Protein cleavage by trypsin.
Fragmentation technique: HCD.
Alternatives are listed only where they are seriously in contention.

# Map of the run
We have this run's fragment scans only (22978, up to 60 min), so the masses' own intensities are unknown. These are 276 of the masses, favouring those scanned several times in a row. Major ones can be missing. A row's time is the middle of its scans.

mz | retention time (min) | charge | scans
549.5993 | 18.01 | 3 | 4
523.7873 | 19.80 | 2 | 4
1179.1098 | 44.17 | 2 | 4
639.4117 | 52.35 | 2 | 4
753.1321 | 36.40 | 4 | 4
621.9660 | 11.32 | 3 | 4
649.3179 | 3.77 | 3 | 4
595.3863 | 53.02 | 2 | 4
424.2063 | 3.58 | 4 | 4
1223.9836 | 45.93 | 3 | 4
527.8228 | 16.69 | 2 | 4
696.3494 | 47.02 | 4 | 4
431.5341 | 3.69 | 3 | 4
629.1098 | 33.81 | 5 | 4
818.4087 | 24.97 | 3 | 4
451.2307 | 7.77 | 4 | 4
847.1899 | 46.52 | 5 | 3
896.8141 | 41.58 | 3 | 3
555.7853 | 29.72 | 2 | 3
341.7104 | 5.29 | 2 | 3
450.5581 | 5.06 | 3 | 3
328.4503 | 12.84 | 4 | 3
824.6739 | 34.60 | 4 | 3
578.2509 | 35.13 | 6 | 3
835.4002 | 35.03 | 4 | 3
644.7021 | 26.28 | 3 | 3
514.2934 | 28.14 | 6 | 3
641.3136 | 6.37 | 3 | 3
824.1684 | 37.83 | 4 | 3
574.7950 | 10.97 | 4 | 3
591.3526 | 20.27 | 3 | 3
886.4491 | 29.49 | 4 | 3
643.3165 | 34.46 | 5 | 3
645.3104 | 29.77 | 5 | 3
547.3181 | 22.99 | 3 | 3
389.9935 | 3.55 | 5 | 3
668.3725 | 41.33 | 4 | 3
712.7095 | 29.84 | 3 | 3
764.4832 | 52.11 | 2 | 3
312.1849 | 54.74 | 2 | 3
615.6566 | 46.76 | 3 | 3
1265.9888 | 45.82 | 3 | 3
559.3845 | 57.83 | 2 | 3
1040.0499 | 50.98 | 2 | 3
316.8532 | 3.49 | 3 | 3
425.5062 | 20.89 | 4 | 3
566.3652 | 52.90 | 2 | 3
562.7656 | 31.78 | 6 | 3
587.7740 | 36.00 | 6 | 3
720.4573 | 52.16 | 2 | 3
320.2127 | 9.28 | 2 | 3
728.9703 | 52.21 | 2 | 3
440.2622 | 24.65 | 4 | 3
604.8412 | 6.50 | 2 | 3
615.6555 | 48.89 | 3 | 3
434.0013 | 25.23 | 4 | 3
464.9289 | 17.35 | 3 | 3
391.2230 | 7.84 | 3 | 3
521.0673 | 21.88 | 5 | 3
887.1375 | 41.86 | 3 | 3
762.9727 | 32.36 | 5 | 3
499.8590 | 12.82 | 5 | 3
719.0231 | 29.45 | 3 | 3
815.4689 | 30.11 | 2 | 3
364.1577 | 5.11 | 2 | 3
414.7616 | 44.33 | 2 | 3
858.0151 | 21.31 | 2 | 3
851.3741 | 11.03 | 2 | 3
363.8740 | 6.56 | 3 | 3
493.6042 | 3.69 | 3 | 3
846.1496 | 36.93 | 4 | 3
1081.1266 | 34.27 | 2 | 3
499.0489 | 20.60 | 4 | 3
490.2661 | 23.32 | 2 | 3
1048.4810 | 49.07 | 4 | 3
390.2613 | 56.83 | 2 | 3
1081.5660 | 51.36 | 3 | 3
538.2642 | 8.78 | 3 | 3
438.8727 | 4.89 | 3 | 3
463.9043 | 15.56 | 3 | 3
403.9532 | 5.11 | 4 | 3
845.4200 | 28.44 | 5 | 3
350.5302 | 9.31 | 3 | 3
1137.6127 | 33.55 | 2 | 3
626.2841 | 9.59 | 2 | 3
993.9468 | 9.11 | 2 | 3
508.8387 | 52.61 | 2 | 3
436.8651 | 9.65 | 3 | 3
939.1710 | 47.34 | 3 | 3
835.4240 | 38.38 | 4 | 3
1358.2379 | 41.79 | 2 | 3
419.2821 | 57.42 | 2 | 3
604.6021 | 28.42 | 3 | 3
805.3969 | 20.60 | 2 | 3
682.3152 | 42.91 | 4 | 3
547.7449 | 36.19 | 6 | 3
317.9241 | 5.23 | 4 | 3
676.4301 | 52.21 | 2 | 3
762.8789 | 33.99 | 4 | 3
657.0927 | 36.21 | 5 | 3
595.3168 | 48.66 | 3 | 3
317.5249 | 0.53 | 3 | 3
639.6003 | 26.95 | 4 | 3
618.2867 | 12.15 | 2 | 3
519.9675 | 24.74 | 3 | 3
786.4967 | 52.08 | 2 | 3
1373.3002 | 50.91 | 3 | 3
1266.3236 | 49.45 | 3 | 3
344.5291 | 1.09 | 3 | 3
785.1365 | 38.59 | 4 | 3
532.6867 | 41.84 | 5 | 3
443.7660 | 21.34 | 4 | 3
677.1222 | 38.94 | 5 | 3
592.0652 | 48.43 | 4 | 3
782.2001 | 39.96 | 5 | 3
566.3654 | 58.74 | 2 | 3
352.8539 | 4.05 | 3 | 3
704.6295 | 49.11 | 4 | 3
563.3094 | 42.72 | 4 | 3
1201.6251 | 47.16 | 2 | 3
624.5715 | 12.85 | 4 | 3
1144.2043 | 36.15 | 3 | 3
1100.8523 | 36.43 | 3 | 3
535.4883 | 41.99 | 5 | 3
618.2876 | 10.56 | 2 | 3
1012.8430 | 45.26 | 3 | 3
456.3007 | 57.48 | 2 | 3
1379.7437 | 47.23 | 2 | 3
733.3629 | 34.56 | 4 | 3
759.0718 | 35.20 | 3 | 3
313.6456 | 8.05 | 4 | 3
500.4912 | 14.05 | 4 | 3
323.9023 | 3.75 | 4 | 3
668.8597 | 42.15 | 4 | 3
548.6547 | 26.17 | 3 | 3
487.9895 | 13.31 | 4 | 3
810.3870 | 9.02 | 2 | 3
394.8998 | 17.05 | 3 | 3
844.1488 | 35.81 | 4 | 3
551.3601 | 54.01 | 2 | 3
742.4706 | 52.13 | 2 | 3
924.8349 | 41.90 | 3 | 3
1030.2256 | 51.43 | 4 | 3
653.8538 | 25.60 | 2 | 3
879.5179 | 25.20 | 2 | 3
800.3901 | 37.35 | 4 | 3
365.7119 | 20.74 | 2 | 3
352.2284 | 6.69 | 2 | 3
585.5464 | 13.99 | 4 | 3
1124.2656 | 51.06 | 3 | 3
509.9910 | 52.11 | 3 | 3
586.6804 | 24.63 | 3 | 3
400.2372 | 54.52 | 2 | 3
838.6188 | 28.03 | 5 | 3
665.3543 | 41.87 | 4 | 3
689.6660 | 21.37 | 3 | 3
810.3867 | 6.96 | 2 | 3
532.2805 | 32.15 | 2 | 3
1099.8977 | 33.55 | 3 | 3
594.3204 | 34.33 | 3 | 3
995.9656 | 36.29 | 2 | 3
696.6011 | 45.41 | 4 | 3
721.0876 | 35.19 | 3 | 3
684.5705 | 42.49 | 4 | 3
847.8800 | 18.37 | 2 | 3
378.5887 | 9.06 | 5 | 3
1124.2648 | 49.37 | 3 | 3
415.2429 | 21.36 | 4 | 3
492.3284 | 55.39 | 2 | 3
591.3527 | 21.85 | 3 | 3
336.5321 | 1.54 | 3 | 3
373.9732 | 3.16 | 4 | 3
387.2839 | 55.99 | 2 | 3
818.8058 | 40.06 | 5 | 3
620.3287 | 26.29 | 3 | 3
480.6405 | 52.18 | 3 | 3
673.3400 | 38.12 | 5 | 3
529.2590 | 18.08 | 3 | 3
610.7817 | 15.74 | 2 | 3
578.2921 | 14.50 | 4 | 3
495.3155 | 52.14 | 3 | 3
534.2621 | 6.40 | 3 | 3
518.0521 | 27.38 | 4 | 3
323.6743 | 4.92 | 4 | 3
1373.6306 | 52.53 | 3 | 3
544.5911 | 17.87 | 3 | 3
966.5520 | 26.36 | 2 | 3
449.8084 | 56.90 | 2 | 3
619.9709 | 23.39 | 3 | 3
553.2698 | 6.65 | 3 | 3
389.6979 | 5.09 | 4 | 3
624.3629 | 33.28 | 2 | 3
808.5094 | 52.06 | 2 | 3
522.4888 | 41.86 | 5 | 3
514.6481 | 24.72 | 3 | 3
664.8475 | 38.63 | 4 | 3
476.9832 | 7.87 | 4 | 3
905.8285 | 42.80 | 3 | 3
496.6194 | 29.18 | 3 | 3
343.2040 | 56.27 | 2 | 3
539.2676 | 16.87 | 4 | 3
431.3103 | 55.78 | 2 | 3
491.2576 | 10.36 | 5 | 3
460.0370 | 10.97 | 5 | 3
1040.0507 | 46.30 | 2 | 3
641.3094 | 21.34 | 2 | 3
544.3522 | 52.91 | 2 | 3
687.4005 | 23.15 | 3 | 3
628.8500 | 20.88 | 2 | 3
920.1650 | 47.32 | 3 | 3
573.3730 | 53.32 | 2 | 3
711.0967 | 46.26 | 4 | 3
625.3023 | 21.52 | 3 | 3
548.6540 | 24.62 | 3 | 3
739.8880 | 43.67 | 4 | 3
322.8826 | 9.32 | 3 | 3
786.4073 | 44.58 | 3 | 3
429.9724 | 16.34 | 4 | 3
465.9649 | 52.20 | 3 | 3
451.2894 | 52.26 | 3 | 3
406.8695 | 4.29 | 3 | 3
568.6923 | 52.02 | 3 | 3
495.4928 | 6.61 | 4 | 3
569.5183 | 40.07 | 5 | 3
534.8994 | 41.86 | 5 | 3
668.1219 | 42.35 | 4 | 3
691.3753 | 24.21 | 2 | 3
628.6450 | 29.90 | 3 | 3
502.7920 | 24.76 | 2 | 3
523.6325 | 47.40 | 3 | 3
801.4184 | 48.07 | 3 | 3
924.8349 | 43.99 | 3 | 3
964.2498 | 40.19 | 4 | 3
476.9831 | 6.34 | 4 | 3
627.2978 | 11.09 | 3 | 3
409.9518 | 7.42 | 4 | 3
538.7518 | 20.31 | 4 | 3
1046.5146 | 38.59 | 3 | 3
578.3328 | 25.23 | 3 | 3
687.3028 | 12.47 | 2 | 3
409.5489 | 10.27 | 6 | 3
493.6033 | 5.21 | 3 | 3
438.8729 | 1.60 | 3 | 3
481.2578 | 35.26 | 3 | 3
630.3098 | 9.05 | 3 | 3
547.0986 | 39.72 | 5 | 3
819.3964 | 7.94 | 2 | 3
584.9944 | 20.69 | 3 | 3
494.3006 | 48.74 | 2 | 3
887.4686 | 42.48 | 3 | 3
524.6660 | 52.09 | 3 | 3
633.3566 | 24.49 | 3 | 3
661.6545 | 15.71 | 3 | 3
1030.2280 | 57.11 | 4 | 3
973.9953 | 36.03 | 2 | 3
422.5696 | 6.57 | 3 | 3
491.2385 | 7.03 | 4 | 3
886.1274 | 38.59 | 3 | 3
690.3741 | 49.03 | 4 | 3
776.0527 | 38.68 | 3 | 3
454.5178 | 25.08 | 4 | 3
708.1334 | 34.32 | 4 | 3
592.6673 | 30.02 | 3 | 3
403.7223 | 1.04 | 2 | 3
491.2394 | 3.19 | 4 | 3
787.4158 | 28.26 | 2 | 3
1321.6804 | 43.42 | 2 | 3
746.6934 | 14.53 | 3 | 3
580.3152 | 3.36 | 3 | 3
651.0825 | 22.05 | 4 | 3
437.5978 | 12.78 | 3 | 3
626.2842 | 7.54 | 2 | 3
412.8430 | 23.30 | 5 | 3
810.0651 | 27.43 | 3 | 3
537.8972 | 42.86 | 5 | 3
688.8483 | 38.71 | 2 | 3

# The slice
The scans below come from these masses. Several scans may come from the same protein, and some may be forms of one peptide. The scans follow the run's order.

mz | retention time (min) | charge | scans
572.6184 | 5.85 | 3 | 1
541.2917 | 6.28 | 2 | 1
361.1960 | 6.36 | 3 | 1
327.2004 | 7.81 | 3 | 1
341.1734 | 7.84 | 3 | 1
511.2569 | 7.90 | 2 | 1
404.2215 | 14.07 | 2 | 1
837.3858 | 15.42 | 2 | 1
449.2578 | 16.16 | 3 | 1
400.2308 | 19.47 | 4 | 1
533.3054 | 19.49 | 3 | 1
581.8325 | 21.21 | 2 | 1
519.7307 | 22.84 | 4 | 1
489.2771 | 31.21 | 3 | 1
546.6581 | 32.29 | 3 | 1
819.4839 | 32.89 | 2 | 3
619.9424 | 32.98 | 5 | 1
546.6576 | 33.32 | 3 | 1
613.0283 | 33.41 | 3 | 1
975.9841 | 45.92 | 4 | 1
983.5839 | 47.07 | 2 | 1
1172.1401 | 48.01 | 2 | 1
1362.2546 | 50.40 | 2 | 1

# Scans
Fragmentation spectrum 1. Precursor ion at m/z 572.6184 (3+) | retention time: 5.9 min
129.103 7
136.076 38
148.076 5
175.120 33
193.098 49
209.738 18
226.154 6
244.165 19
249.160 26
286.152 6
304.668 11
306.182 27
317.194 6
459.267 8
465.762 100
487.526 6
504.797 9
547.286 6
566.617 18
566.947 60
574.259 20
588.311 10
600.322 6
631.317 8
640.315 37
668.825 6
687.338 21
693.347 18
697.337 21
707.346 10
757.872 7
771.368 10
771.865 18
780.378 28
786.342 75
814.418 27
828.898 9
Candidate: RGESSGPDVSREGVQR
How sure: 0.99
Alternative assignments: nothing close
Ion assignments:
m/z 175.12: y1
m/z 286.15: y2-NH3
m/z 459.27: y4
m/z 465.76: y8^2+
m/z 566.62: precursor-H2O^3+
m/z 566.95: precursor-NH3^3+
m/z 574.26: b6
m/z 588.31: y5
m/z 600.32: y11^2+
m/z 687.34: y13^2+
m/z 707.35: b14^2+
m/z 771.37: b15^2+
m/z 771.87: y15-NH3^2+
m/z 780.38: y15^2+
m/z 786.34: b8
m/z 814.42: y7-NH3

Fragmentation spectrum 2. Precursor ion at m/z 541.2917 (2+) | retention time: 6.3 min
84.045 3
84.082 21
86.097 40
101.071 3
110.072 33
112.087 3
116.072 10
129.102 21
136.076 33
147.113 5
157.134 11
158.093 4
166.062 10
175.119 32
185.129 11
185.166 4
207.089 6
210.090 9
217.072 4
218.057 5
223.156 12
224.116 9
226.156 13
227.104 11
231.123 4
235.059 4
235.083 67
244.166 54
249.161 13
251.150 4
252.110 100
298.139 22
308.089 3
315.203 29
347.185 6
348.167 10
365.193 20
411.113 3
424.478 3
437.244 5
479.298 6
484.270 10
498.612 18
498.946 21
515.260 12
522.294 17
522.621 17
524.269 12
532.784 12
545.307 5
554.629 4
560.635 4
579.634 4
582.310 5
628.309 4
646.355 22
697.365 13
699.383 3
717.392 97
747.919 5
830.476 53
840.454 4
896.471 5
Candidate: NHIATLQER
How sure: 0.99
Alternative assignments: nothing close
Ion assignments:
m/z 84.05: immonium E-H2O
m/z 86.10: immonium L/I
m/z 101.07: immonium Q
m/z 110.07: immonium H
m/z 112.09: immonium R-NH3
m/z 157.13: int(IA-CO)
m/z 158.09: y1-NH3
m/z 175.12: y1
m/z 185.13: int(IA)
m/z 223.16: int(HI-CO)
m/z 224.12: a2
m/z 235.08: b2-NH3
m/z 251.15: int(HI)
m/z 252.11: b2
m/z 347.19: b3-H2O
m/z 348.17: b3-NH3
m/z 365.19: b3
m/z 484.27: y8^2+
m/z 532.78: precursor-NH3^2+
m/z 545.31: y4
m/z 646.36: y5
m/z 699.38: y6-H2O
m/z 717.39: y6
m/z 830.48: y7

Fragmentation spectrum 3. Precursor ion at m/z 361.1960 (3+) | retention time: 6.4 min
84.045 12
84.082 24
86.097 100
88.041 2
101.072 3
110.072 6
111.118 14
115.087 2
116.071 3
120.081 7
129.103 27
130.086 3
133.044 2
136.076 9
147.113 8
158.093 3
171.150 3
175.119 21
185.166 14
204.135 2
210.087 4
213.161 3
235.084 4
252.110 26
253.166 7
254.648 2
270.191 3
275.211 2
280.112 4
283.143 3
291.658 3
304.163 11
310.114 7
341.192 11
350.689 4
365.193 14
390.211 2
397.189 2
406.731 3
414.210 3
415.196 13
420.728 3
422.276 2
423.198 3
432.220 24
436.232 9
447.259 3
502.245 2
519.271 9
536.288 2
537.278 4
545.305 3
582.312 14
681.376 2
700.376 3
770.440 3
Same neutral mass as scan 2, in a different charge state and at about the same time. Shared peaks include that scan's b2, b3, y1 and y4.
Candidate: NHIATLQER
How sure: 0.99
Alternative assignments: nothing close
Ion assignments:
m/z 84.05: immonium E-H2O
m/z 86.10: immonium L/I
m/z 101.07: immonium Q
m/z 110.07: immonium H
m/z 158.09: y1-NH3
m/z 175.12: y1
m/z 235.08: b2-NH3
m/z 252.11: b2
m/z 304.16: y2
m/z 350.69: y6-NH3^2+
m/z 365.19: b3
m/z 406.73: y7-H2O^2+
m/z 414.21: y3-H2O
m/z 415.20: y3-NH3
m/z 432.22: y3
m/z 436.23: b4
m/z 519.27: b5-H2O
m/z 537.28: b5
m/z 545.31: y4

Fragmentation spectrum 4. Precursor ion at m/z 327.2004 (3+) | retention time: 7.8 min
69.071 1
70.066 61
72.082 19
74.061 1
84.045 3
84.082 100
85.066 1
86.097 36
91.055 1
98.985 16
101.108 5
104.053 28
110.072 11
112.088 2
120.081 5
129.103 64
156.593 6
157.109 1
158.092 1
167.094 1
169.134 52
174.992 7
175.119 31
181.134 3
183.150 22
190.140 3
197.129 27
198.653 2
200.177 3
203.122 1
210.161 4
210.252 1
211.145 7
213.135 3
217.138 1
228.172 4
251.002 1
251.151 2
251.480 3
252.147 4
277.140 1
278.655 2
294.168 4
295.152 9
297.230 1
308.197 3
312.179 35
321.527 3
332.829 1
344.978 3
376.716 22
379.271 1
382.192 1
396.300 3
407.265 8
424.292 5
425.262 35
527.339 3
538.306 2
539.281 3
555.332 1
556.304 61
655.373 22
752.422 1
Candidate: KVPVMIHR
How sure: 0.99
Alternative assignments: nothing close
Ion assignments:
m/z 70.07: immonium P
m/z 72.08: immonium V
m/z 84.08: immonium K-NH3
m/z 86.10: immonium L/I
m/z 101.11: a1
m/z 104.05: immonium M
m/z 110.07: immonium H
m/z 112.09: immonium R-NH3
m/z 156.59: y2^2+
m/z 157.11: y1-H2O
m/z 158.09: y1-NH3
m/z 169.13: int(VP-CO)
m/z 175.12: y1
m/z 197.13: int(VP)
m/z 200.18: a2
m/z 210.16: b2-H2O
m/z 211.15: b2-NH3
m/z 213.14: y3^2+
m/z 228.17: b2
m/z 251.15: int(IH)
m/z 251.48: y6^3+
m/z 278.66: y4^2+
m/z 294.17: y2-H2O
m/z 295.15: y2-NH3
m/z 297.23: a3
m/z 308.20: b3-NH3
m/z 312.18: y2
m/z 321.53: precursor-NH3^3+
m/z 376.72: y6^2+
m/z 382.19: int(MIH)
m/z 396.30: a4
m/z 407.27: b4-NH3
m/z 424.29: b4
m/z 425.26: y3
m/z 527.34: a5
m/z 538.31: b5-NH3
m/z 539.28: y4-NH3
m/z 555.33: b5
m/z 556.30: y4
m/z 655.37: y5
m/z 752.42: y6

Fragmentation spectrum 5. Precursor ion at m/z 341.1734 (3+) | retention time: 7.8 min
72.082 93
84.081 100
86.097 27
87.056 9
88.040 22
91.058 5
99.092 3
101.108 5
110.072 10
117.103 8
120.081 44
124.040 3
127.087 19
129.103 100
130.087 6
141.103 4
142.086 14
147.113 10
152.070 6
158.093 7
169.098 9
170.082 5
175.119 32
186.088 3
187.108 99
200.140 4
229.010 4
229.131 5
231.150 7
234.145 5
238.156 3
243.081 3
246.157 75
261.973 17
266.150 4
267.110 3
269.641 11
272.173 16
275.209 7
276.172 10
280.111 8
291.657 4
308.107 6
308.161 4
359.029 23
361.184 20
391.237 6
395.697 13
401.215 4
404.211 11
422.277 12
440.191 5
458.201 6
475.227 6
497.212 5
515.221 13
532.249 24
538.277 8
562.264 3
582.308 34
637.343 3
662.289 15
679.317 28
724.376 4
Candidate: DVKFGNDAR
How sure: 0.99
Alternative assignments: nothing close
Ion assignments:
m/z 72.08: immonium V
m/z 84.08: immonium K-NH3
m/z 87.06: immonium N
m/z 88.04: a1
m/z 101.11: immonium K
m/z 120.08: immonium F
m/z 158.09: y1-NH3
m/z 175.12: y1
m/z 187.11: a2
m/z 229.13: y2-NH3
m/z 246.16: y2
m/z 276.17: int(KF)
m/z 361.18: y3
m/z 395.70: y7-NH3^2+
m/z 404.21: y7^2+
m/z 458.20: y4-NH3
m/z 475.23: y4
m/z 515.22: y5-NH3
m/z 532.25: y5
m/z 662.29: y6-NH3
m/z 679.32: y6

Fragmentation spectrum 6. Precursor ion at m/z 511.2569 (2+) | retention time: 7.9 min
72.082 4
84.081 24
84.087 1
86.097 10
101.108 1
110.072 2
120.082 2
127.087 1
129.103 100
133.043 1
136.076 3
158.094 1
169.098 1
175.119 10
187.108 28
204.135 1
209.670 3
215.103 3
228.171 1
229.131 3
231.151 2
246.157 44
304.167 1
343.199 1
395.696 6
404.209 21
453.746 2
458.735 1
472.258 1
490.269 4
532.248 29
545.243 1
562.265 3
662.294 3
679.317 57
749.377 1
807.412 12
The same neutral mass as scan 5, in a different charge state and at about the same time. Recurring here: scan 5's y1, y2, y5, y6 and y7^2+.
Candidate: DVKFGNDAR
How sure: 0.99
Alternative assignments: nothing close
Ion assignments:
m/z 72.08: immonium V
m/z 84.08: immonium K-NH3
m/z 101.11: immonium K
m/z 120.08: immonium F
m/z 158.09: y1-NH3
m/z 175.12: y1
m/z 187.11: a2
m/z 215.10: b2
m/z 228.17: int(VK)
m/z 229.13: y2-NH3
m/z 246.16: y2
m/z 343.20: b3
m/z 395.70: y7-NH3^2+
m/z 404.21: y7^2+
m/z 453.75: y8^2+
m/z 472.26: b4-H2O
m/z 490.27: b4
m/z 532.25: y5
m/z 662.29: y6-NH3
m/z 679.32: y6
m/z 807.41: y7

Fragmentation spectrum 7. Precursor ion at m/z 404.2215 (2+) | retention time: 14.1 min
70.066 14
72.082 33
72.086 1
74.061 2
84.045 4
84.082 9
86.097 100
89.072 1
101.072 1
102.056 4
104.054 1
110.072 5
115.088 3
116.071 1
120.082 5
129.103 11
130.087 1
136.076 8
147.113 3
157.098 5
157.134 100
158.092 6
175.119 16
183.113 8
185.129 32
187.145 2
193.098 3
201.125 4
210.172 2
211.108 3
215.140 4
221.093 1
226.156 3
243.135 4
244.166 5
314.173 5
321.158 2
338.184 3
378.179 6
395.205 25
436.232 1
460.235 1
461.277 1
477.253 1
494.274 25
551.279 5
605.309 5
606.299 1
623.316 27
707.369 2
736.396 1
Candidate: ALEVGYR
How sure: 0.99
Alternative assignments: nothing close
Ion assignments:
m/z 72.08: immonium V
m/z 84.05: immonium E-H2O
m/z 86.10: immonium L/I
m/z 102.06: immonium E
m/z 129.10: int(VG-CO)
m/z 136.08: immonium Y
m/z 157.10: int(VG)
m/z 157.13: a2
m/z 158.09: y1-NH3
m/z 175.12: y1
m/z 185.13: b2
m/z 193.10: int(GY-CO)
m/z 215.14: int(LE-CO)
m/z 221.09: int(GY)
m/z 243.14: int(LE)
m/z 314.17: b3
m/z 321.16: y2-NH3
m/z 338.18: y2
m/z 378.18: y3-NH3
m/z 395.21: y3
m/z 494.27: y4
m/z 605.31: y5-H2O
m/z 623.32: y5
m/z 736.40: y6

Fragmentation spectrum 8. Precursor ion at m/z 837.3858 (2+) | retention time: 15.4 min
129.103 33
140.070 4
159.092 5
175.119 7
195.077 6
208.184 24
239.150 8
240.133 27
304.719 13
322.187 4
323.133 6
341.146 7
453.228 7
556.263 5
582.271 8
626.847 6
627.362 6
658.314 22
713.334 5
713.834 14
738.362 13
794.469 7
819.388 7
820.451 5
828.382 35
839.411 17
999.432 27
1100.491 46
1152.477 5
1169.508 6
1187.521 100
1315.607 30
Candidate: ETQKSTC[Carbamidomethyl]TGVEMFR
How sure: 0.99
Alternative assignments: nothing close
Ion assignments:
m/z 175.12: y1
m/z 322.19: y2
m/z 341.15: b3-H2O
m/z 453.23: y3
m/z 582.27: y4
m/z 658.31: y11^2+
m/z 713.33: y12-H2O^2+
m/z 713.83: y12-NH3^2+
m/z 738.36: y6
m/z 828.38: precursor-H2O^2+
m/z 839.41: y7
m/z 999.43: y8
m/z 1100.49: y9
m/z 1169.51: y10-H2O
m/z 1187.52: y10
m/z 1315.61: y11

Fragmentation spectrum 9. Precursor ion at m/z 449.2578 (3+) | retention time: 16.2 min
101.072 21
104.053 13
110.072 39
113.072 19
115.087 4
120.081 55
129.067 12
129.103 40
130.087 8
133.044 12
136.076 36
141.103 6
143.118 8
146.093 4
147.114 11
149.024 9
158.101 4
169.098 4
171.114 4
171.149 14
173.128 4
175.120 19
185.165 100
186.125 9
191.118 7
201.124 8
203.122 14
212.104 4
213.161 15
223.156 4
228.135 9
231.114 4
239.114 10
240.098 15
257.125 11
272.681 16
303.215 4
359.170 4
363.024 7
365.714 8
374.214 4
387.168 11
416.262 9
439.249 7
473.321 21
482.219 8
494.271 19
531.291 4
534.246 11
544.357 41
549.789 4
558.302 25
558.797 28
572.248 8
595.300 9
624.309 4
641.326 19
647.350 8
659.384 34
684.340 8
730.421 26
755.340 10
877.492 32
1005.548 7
Candidate: LVQQFADAGIRK
How sure: 0.99
Alternative assignments: nothing close
Ion assignments:
m/z 101.07: immonium Q
m/z 120.08: immonium F
m/z 129.07: int(AG)
m/z 129.10: y1-H2O
m/z 130.09: y1-NH3
m/z 143.12: int(GI-CO)
m/z 147.11: y1
m/z 171.11: int(GI)
m/z 185.17: a2
m/z 213.16: b2
m/z 228.14: int(VQ)
m/z 257.13: int(QQ)
m/z 272.68: y5^2+
m/z 303.22: y2
m/z 365.71: y7^2+
m/z 439.25: y8^2+
m/z 473.32: y4
m/z 494.27: y9-H2O^2+
m/z 544.36: y5
m/z 558.30: y10-H2O^2+
m/z 558.80: y10-NH3^2+
m/z 659.38: y6
m/z 730.42: y7
m/z 877.49: y8
m/z 1005.55: y9

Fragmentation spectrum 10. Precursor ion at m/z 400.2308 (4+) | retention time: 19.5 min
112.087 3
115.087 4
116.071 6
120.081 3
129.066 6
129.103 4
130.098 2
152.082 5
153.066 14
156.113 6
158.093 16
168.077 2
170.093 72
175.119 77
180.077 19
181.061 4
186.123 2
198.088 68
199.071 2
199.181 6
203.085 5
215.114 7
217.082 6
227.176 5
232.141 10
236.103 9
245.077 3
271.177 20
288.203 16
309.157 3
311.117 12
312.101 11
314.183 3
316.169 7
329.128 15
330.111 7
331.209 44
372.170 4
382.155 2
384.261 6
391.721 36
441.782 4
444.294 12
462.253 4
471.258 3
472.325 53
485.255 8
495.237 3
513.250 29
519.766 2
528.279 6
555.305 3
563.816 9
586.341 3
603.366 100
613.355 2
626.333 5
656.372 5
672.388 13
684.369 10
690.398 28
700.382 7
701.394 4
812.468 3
Candidate: DELRGLKENVIVGR
How sure: 0.99
Alternative assignments: nothing close
Ion assignments:
m/z 112.09: immonium R-NH3
m/z 158.09: y1-NH3
m/z 175.12: y1
m/z 215.11: y2-NH3
m/z 217.08: a2
m/z 232.14: y2
m/z 245.08: b2
m/z 314.18: y3-NH3
m/z 331.21: y3
m/z 444.29: y4
m/z 462.25: b8-H2O^2+
m/z 471.26: b8^2+
m/z 519.77: b9-NH3^2+
m/z 528.28: b9^2+
m/z 656.37: a6
m/z 684.37: b6
m/z 812.47: b7

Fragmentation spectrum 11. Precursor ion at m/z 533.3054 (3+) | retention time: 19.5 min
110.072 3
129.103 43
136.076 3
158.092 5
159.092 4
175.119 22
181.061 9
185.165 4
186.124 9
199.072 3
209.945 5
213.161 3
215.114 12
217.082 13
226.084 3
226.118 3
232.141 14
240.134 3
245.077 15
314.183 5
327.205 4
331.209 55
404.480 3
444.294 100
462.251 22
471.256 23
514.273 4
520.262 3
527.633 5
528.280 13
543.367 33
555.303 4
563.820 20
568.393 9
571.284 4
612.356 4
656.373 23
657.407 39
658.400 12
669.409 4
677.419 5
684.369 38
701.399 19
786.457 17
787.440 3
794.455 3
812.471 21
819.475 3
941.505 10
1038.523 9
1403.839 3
The same neutral mass as scan 10, at another charge and at about the same time. Recurring here: that scan's b6, b7, b8^2+, b9^2+, y1, y2, y3 and y4.
Candidate: DELRGLKENVIVGR
How sure: 0.99
Alternative assignments: nothing close
Ion assignments:
m/z 158.09: y1-NH3
m/z 175.12: y1
m/z 185.17: int(VI-CO)
m/z 213.16: int(VI)
m/z 215.11: y2-NH3
m/z 217.08: a2
m/z 232.14: y2
m/z 245.08: b2
m/z 314.18: y3-NH3
m/z 327.21: int(NVI)
m/z 331.21: y3
m/z 444.29: y4
m/z 462.25: b8-H2O^2+
m/z 471.26: b8^2+
m/z 527.63: precursor-NH3^3+
m/z 528.28: b9^2+
m/z 543.37: y5
m/z 571.28: b5
m/z 656.37: a6
m/z 657.41: y6
m/z 677.42: y12^2+
m/z 684.37: b6
m/z 786.46: y7
m/z 794.46: b7-H2O
m/z 812.47: b7
m/z 941.51: b8
m/z 1038.52: b9-NH3

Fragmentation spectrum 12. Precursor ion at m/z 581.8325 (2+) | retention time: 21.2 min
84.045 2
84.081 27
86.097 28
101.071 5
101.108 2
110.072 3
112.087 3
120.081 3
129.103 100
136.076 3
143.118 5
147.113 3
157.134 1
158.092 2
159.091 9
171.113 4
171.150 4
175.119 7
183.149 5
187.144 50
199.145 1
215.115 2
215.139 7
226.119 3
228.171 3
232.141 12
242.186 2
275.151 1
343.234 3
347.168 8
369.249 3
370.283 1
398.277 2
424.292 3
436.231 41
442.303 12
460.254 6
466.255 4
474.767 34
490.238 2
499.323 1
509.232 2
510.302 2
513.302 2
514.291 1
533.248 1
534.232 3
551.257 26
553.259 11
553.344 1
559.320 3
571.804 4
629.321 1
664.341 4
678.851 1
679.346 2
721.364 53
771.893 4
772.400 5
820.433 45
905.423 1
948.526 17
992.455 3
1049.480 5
Candidate: TIKVGIN[Deamidated]GFGR
How sure: 0.99
Alternative assignments: nothing close
Ion assignments:
m/z 84.08: immonium K-NH3
m/z 86.10: immonium L/I
m/z 101.11: immonium K
m/z 112.09: immonium R-NH3
m/z 120.08: immonium F
m/z 143.12: int(GI-CO)
m/z 158.09: y1-NH3
m/z 171.11: int(GI)
m/z 175.12: y1
m/z 187.14: a2
m/z 215.12: y2-NH3
m/z 215.14: b2
m/z 228.17: int(KV)
m/z 232.14: y2
m/z 242.19: int(IK)
m/z 343.23: b3
m/z 398.28: int(IKVG)
m/z 424.29: b4-H2O
m/z 436.23: y4
m/z 442.30: b4
m/z 466.26: y9-NH3^2+
m/z 474.77: y9^2+
m/z 499.32: b5
m/z 534.23: y5-NH3
m/z 551.26: y5
m/z 664.34: y6
m/z 721.36: y7
m/z 820.43: y8
m/z 948.53: y9

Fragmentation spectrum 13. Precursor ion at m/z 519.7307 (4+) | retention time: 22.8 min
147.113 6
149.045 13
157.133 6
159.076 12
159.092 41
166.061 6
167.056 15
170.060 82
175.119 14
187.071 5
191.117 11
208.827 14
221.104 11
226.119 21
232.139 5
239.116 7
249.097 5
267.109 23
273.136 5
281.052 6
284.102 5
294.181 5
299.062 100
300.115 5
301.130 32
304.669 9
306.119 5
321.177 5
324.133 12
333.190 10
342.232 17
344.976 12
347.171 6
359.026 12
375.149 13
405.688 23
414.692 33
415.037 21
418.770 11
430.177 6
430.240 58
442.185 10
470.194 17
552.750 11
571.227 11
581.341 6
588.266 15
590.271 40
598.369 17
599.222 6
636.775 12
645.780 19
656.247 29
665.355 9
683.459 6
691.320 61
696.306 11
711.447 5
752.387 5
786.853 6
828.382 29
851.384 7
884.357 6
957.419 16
Candidate: WYHEGLDAFEHTC[Carbamidomethyl]PTGR
How sure: 0.99
Alternative assignments: nothing close
Ion assignments:
m/z 159.09: immonium W
m/z 175.12: y1
m/z 232.14: y2
m/z 306.12: int(HEG-H2O)
m/z 324.13: int(HEG)
m/z 333.19: y3
m/z 405.69: y7-H2O^2+
m/z 414.69: y7^2+
m/z 430.24: y4
m/z 442.19: b7-H2O^2+
m/z 552.75: y9^2+
m/z 588.27: y10^2+
m/z 590.27: y5
m/z 636.78: y11-H2O^2+
m/z 645.78: y11^2+
m/z 691.32: y6
m/z 828.38: y7
m/z 957.42: y8

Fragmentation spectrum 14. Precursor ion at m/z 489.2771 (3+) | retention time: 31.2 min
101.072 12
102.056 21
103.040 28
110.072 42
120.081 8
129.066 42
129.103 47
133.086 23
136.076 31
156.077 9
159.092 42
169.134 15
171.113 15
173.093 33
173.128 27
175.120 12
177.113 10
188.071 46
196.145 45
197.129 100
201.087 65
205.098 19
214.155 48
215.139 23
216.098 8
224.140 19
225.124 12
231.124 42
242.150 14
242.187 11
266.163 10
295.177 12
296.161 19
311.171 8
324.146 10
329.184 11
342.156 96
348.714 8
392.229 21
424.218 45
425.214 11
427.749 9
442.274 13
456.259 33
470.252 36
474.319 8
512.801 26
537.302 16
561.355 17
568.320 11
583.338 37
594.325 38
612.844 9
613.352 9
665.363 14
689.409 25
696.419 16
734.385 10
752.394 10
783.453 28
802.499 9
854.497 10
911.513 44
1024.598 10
Candidate: QIAEIGASLIKHW
How sure: 0.99
Alternative assignments: nothing close
Ion assignments:
m/z 101.07: a1
m/z 102.06: immonium E
m/z 110.07: immonium H
m/z 129.07: int(GA)
m/z 159.09: immonium W
m/z 171.11: int(IG)
m/z 173.09: int(AE-CO)
m/z 201.09: int(AE)
m/z 205.10: y1
m/z 214.16: a2
m/z 216.10: int(GAS)
m/z 224.14: b2-H2O
m/z 225.12: b2-NH3
m/z 242.15: b2
m/z 242.19: int(IK)
m/z 266.16: int(KH)
m/z 295.18: b3-H2O
m/z 296.16: b3-NH3
m/z 324.15: y2-H2O
m/z 329.18: int(IGAS)
m/z 342.16: y2
m/z 348.71: y5^2+
m/z 392.23: y6^2+
m/z 424.22: b4-H2O
m/z 427.75: y7^2+
m/z 456.26: y8^2+
m/z 470.25: y3
m/z 512.80: y9^2+
m/z 537.30: b5-H2O
m/z 568.32: y10-H2O^2+
m/z 583.34: y4
m/z 594.33: b6-H2O
m/z 612.84: y11^2+
m/z 665.36: b7-H2O
m/z 696.42: y5
m/z 752.39: b8-H2O
m/z 783.45: y6
m/z 854.50: y7
m/z 911.51: y8
m/z 1024.60: y9

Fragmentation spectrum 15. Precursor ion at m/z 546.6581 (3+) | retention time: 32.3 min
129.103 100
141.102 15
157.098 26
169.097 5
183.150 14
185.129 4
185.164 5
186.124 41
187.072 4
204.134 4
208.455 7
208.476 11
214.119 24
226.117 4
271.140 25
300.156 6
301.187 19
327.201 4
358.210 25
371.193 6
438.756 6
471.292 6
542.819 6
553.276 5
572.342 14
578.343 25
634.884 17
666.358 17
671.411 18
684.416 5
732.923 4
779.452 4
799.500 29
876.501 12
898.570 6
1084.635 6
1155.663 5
Candidate: not identified

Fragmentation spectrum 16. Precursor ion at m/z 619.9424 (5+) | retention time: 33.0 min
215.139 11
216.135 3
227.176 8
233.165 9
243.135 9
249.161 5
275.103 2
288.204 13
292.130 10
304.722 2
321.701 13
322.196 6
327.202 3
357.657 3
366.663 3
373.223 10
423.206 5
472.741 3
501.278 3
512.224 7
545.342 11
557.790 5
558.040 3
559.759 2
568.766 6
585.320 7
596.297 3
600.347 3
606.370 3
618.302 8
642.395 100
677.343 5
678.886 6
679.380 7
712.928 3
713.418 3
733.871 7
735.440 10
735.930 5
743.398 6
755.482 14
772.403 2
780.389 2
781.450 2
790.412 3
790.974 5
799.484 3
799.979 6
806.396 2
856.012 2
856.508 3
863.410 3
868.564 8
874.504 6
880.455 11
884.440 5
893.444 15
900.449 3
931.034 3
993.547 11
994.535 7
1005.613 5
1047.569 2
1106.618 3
Candidate: YQGGHNAGHTLVIN[Deamidated]GEKTVLHLIPSGILR
How sure: 0.70
Alternative assignments: other 0.30
Ion assignments:
m/z 215.14: int(TL)
m/z 227.18: int(LI)
m/z 275.10: b2-NH3
m/z 288.20: y2
m/z 292.13: b2
m/z 321.70: y6^2+
m/z 512.22: b10^2+
m/z 545.34: y5
m/z 559.76: b11-H2O^2+
m/z 568.77: b11^2+
m/z 618.30: b12^2+
m/z 642.40: y6
m/z 755.48: y7
m/z 868.56: y8
m/z 874.50: y16^2+
m/z 1005.61: y9

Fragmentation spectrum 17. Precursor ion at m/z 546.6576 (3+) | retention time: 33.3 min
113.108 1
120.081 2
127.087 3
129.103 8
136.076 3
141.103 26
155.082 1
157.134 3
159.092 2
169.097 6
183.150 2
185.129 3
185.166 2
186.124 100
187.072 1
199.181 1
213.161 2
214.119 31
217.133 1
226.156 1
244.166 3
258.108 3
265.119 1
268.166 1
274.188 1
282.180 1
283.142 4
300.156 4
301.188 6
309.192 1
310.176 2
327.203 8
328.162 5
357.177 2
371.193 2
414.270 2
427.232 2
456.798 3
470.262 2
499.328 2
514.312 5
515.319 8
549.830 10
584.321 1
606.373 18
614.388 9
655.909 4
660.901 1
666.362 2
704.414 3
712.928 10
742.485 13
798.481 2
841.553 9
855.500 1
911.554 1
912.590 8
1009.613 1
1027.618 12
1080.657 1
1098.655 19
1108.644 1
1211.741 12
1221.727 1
Candidate: [Carbamidomethyl]-GVNVLADAVKVTLGPK
How sure: 0.60
Alternative assignments: other 0.40
Ion assignments:
m/z 127.09: int(GP-CO)
m/z 129.10: y1-H2O
m/z 155.08: int(GP)
m/z 157.13: int(LA-CO)
m/z 185.13: int(LA)
m/z 185.17: int(VL-CO)
m/z 186.12: a2
m/z 187.07: int(AD)
m/z 213.16: int(VL)
m/z 214.12: b2
m/z 226.16: y2-H2O
m/z 244.17: y2
m/z 258.11: int(ADA)
m/z 268.17: int(LGP)
m/z 300.16: int(LAD)
m/z 301.19: y3
m/z 327.20: int(NVL)
m/z 328.16: b3
m/z 357.18: int(ADAV)
m/z 371.19: int(LADA)
m/z 414.27: y4
m/z 427.23: b4
m/z 456.80: y9^2+
m/z 514.31: y10^2+
m/z 515.32: y5
m/z 549.83: y11^2+
m/z 606.37: y12^2+
m/z 614.39: y6
m/z 655.91: y13^2+
m/z 704.41: y14-NH3^2+
m/z 712.93: y14^2+
m/z 742.49: y7
m/z 841.55: y8
m/z 912.59: y9
m/z 1009.61: y10-H2O
m/z 1027.62: y10
m/z 1098.66: y11
m/z 1211.74: y12

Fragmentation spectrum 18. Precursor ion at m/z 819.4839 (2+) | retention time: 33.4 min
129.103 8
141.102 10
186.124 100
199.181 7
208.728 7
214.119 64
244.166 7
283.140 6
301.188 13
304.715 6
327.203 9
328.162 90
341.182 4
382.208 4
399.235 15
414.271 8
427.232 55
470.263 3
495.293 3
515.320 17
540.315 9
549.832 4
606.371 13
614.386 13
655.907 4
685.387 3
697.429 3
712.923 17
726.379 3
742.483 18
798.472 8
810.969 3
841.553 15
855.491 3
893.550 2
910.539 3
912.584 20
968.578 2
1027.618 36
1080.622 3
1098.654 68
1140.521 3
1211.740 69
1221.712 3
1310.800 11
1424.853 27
Candidate: [Carbamidomethyl]-GVNVLADAVKVTLGPK
How sure: 0.70
Alternative assignments: other 0.30
Ion assignments:
m/z 129.10: y1-H2O
m/z 186.12: a2
m/z 214.12: b2
m/z 244.17: y2
m/z 301.19: y3
m/z 327.20: int(NVL)
m/z 328.16: b3
m/z 399.24: a4
m/z 414.27: y4
m/z 427.23: b4
m/z 515.32: y5
m/z 540.32: b5
m/z 549.83: y11^2+
m/z 606.37: y12^2+
m/z 614.39: y6
m/z 655.91: y13^2+
m/z 712.92: y14^2+
m/z 726.38: b7
m/z 742.48: y7
m/z 810.97: precursor-NH3^2+
m/z 841.55: y8
m/z 912.58: y9
m/z 1027.62: y10
m/z 1098.65: y11
m/z 1211.74: y12
m/z 1310.80: y13
m/z 1424.85: y14

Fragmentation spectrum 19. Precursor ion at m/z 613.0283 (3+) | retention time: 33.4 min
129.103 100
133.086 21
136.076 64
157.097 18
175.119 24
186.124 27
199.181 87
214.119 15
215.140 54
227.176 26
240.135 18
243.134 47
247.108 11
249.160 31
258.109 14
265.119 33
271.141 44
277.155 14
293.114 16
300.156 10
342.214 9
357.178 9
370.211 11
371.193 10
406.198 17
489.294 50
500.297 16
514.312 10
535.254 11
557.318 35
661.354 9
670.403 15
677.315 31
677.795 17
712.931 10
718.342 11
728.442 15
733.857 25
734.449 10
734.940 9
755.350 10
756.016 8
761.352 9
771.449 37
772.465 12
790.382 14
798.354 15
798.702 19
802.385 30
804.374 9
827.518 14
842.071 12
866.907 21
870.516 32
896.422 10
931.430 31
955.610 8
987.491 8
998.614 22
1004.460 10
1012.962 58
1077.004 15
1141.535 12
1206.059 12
Candidate: GVNVLADAVKVTLGPK[Carbamyl]GR
How sure: 0.90
Alternative assignments: nothing close
Ion assignments:
m/z 129.10: a2
m/z 157.10: b2
m/z 175.12: y1
m/z 258.11: int(ADA)
m/z 271.14: b3
m/z 300.16: int(LAD)
m/z 342.21: a4
m/z 357.18: int(ADAV)
m/z 370.21: b4
m/z 371.19: int(LADA)
m/z 500.30: y4
m/z 557.32: y5
m/z 670.40: y6
m/z 771.45: y7
m/z 870.52: y8
m/z 998.61: y9

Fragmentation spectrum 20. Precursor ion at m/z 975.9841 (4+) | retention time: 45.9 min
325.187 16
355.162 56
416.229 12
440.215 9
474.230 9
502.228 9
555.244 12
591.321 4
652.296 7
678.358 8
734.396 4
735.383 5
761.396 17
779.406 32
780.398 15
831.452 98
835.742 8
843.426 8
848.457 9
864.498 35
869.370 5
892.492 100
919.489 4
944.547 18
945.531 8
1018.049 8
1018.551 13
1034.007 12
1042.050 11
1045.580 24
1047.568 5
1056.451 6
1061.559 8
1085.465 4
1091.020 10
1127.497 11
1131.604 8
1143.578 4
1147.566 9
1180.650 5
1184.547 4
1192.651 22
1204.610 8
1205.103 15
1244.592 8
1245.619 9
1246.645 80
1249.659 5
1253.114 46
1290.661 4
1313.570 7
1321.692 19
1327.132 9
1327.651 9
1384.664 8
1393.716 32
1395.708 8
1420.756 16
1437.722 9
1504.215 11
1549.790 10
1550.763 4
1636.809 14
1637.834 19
Candidate: SRFSLSTLPAADFPNLDDWQSEVEFTLPQATMKR selected as M+3
How sure: 0.75
Alternative assignments: SRFSLSTLPAADFPN[Deamidated]LDDWQSEVEFTLPQATMKR selected as M+2 0.25
The 1 Da shift has two readings: isotope or deamidation.
Ion assignments, taking the likeliest candidate:
m/z 325.19: int(PNL)
m/z 355.16: int(PAAD)
m/z 416.23: y7^2+
m/z 440.22: int(PNLD)
m/z 502.23: int(PAADF)
m/z 555.24: int(PNLDD)
m/z 591.32: b5
m/z 678.36: b6
m/z 734.40: y6
m/z 761.40: b7-H2O
m/z 779.41: b7
m/z 831.45: y7
m/z 835.74: y21^3+
m/z 864.50: a8
m/z 892.49: b8
m/z 944.55: y8
m/z 1045.58: y9
m/z 1091.02: y18^2+
m/z 1131.60: b11
m/z 1147.57: y19^2+
m/z 1192.65: y10
m/z 1244.59: y21-NH3^2+
m/z 1246.65: b12
m/z 1253.11: y21^2+
m/z 1321.69: y11
m/z 1393.72: b13
m/z 1420.76: y12
m/z 1549.79: y13

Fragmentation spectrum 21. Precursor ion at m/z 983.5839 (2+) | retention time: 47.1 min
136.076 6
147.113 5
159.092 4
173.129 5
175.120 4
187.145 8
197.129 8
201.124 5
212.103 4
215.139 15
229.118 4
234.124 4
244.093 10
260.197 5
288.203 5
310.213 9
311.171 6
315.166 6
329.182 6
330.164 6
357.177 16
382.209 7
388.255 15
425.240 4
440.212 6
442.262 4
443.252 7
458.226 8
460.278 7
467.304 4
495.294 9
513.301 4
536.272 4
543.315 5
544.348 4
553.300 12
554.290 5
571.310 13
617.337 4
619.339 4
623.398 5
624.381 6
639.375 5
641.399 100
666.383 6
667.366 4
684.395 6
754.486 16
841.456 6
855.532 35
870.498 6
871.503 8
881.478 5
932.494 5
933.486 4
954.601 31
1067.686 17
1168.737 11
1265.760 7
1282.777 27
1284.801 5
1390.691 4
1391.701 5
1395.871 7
Candidate: LTLDQINTLVTLPGVGALK
How sure: 0.99
Alternative assignments: nothing close
Ion assignments:
m/z 147.11: y1
m/z 173.13: int(VT-CO)
m/z 187.15: a2
m/z 197.13: b2-H2O
m/z 201.12: int(VT)
m/z 215.14: b2
m/z 229.12: int(LD)
m/z 244.09: int(DQ)
m/z 260.20: y2
m/z 310.21: b3-H2O
m/z 311.17: int(PGVG)
m/z 329.18: int(INT)
m/z 330.16: int(TLD)
m/z 357.18: int(LDQ)
m/z 382.21: int(PGVGA)
m/z 388.26: y4
m/z 425.24: b4-H2O
m/z 443.25: b4
m/z 458.23: int(TLDQ)
m/z 495.29: int(PGVGAL)
m/z 543.32: a5
m/z 544.35: y6
m/z 553.30: b5-H2O
m/z 554.29: b5-NH3
m/z 571.31: b5
m/z 641.40: y7
m/z 666.38: b6-H2O
m/z 667.37: b6-NH3
m/z 684.40: b6
m/z 754.49: y8
m/z 855.53: y9
m/z 881.48: b8-H2O
m/z 954.60: y10
m/z 1067.69: y11
m/z 1168.74: y12
m/z 1265.76: y13-NH3
m/z 1282.78: y13
m/z 1395.87: y14

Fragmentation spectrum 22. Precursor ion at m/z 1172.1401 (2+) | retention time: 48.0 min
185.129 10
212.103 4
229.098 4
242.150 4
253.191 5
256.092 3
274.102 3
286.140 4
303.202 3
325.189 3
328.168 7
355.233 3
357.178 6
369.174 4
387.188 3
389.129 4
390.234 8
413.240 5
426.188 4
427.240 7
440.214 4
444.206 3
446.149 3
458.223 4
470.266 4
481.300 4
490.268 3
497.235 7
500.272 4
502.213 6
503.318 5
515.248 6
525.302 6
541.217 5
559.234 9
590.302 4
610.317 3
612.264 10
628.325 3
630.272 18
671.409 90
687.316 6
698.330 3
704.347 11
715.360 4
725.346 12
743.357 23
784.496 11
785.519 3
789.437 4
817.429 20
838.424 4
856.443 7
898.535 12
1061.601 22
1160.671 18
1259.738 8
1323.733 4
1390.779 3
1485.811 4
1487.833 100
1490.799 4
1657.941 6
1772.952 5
Candidate: AIIDSADGLPMVVYNIPALSGVK
How sure: 0.99
Alternative assignments: nothing close
Ion assignments:
m/z 185.13: b2
m/z 256.09: int(DSA-H2O)
m/z 274.10: int(DSA)
m/z 286.14: int(DGL)
m/z 303.20: y3
m/z 325.19: int(NIP)
m/z 328.17: int(PMV)
m/z 357.18: int(ADGL)
m/z 387.19: int(IDSA)
m/z 389.13: int(DSAD)
m/z 390.23: y4
m/z 413.24: b4
m/z 427.24: int(PMVV)
m/z 490.27: int(VYNI)
m/z 500.27: b5
m/z 503.32: y5
m/z 525.30: int(PALSGV)
m/z 590.30: int(PMVVY)
m/z 671.41: y7
m/z 704.35: int(PMVVYN)
m/z 715.36: a8
m/z 725.35: b8-H2O
m/z 743.36: b8
m/z 784.50: y8
m/z 838.42: b9-H2O
m/z 856.44: b9
m/z 898.54: y9
m/z 1061.60: y10
m/z 1160.67: y11
m/z 1259.74: y12
m/z 1390.78: y13
m/z 1487.83: y14
m/z 1657.94: y16
m/z 1772.95: y17

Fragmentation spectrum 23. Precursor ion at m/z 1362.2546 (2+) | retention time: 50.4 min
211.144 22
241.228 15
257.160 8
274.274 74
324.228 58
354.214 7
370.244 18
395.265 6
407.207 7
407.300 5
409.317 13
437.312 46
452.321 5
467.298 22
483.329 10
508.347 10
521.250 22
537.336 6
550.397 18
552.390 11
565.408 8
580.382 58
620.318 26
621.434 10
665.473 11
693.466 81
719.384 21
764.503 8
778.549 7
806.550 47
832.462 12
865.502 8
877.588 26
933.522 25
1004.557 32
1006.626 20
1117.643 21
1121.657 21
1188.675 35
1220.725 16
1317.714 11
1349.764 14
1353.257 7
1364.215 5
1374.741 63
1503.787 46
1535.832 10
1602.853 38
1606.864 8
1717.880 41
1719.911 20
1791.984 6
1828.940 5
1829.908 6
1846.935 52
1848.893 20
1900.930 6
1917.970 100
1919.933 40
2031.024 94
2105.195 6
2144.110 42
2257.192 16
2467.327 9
Candidate: AGKPLLIIAEDVEGEALATLVVNTMR
How sure: 0.99
Alternative assignments: nothing close
Ion assignments:
m/z 211.14: int(PL)
m/z 257.16: b3
m/z 324.23: int(PLL)
m/z 354.21: b4
m/z 407.21: y3
m/z 437.31: int(PLLI)
m/z 452.32: int(KPLL)
m/z 467.30: b5
m/z 521.25: y4
m/z 550.40: int(PLLII)
m/z 552.39: a6
m/z 580.38: b6
m/z 620.32: y5
m/z 621.43: int(PLLIIA)
m/z 665.47: a7
m/z 693.47: b7
m/z 719.38: y6
m/z 778.55: a8
m/z 806.55: b8
m/z 832.46: y7
m/z 877.59: b9
m/z 933.52: y8
m/z 1004.56: y9
m/z 1006.63: b10
m/z 1117.64: y10
m/z 1121.66: b11
m/z 1188.68: y11
m/z 1220.73: b12
m/z 1317.71: y12
m/z 1349.76: b13
m/z 1353.26: precursor-H2O^2+
m/z 1374.74: y13
m/z 1503.79: y14
m/z 1535.83: b15
m/z 1602.85: y15
m/z 1606.86: b16
m/z 1717.88: y16
m/z 1829.91: y17-NH3
m/z 1846.94: y17
m/z 1900.93: y18-NH3
m/z 1917.97: y18
m/z 2031.02: y19
m/z 2144.11: y20
m/z 2257.19: y21
m/z 2467.33: y23

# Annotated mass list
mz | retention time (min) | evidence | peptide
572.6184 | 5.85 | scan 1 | RGESSGPDVSREGVQR
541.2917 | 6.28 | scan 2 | NHIATLQER
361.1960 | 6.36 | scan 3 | NHIATLQER
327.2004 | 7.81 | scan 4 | KVPVMIHR
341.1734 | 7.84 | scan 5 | DVKFGNDAR
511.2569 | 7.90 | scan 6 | DVKFGNDAR
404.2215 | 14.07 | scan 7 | ALEVGYR
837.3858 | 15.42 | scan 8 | ETQKSTC[Carbamidomethyl]TGVEMFR
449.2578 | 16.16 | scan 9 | LVQQFADAGIRK
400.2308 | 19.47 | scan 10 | DELRGLKENVIVGR
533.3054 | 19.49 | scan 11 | DELRGLKENVIVGR
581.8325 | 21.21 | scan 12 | TIKVGIN[Deamidated]GFGR
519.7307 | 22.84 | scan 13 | WYHEGLDAFEHTC[Carbamidomethyl]PTGR
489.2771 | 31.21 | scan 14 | QIAEIGASLIKHW
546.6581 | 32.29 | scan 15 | unlabelled
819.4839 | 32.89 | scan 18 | [Carbamidomethyl]-GVNVLADAVKVTLGPK (uncertain)
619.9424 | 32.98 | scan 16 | YQGGHNAGHTLVIN[Deamidated]GEKTVLHLIPSGILR (uncertain)
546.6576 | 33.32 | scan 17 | [Carbamidomethyl]-GVNVLADAVKVTLGPK (uncertain)
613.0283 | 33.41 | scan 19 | GVNVLADAVKVTLGPK[Carbamyl]GR
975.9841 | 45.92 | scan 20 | SRFSLSTLPAADFPNLDDWQSEVEFTLPQATMKR selected as M+3 (uncertain)
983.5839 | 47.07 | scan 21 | LTLDQINTLVTLPGVGALK
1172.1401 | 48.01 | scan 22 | AIIDSADGLPMVVYNIPALSGVK
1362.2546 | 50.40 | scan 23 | AGKPLLIIAEDVEGEALATLVVNTMR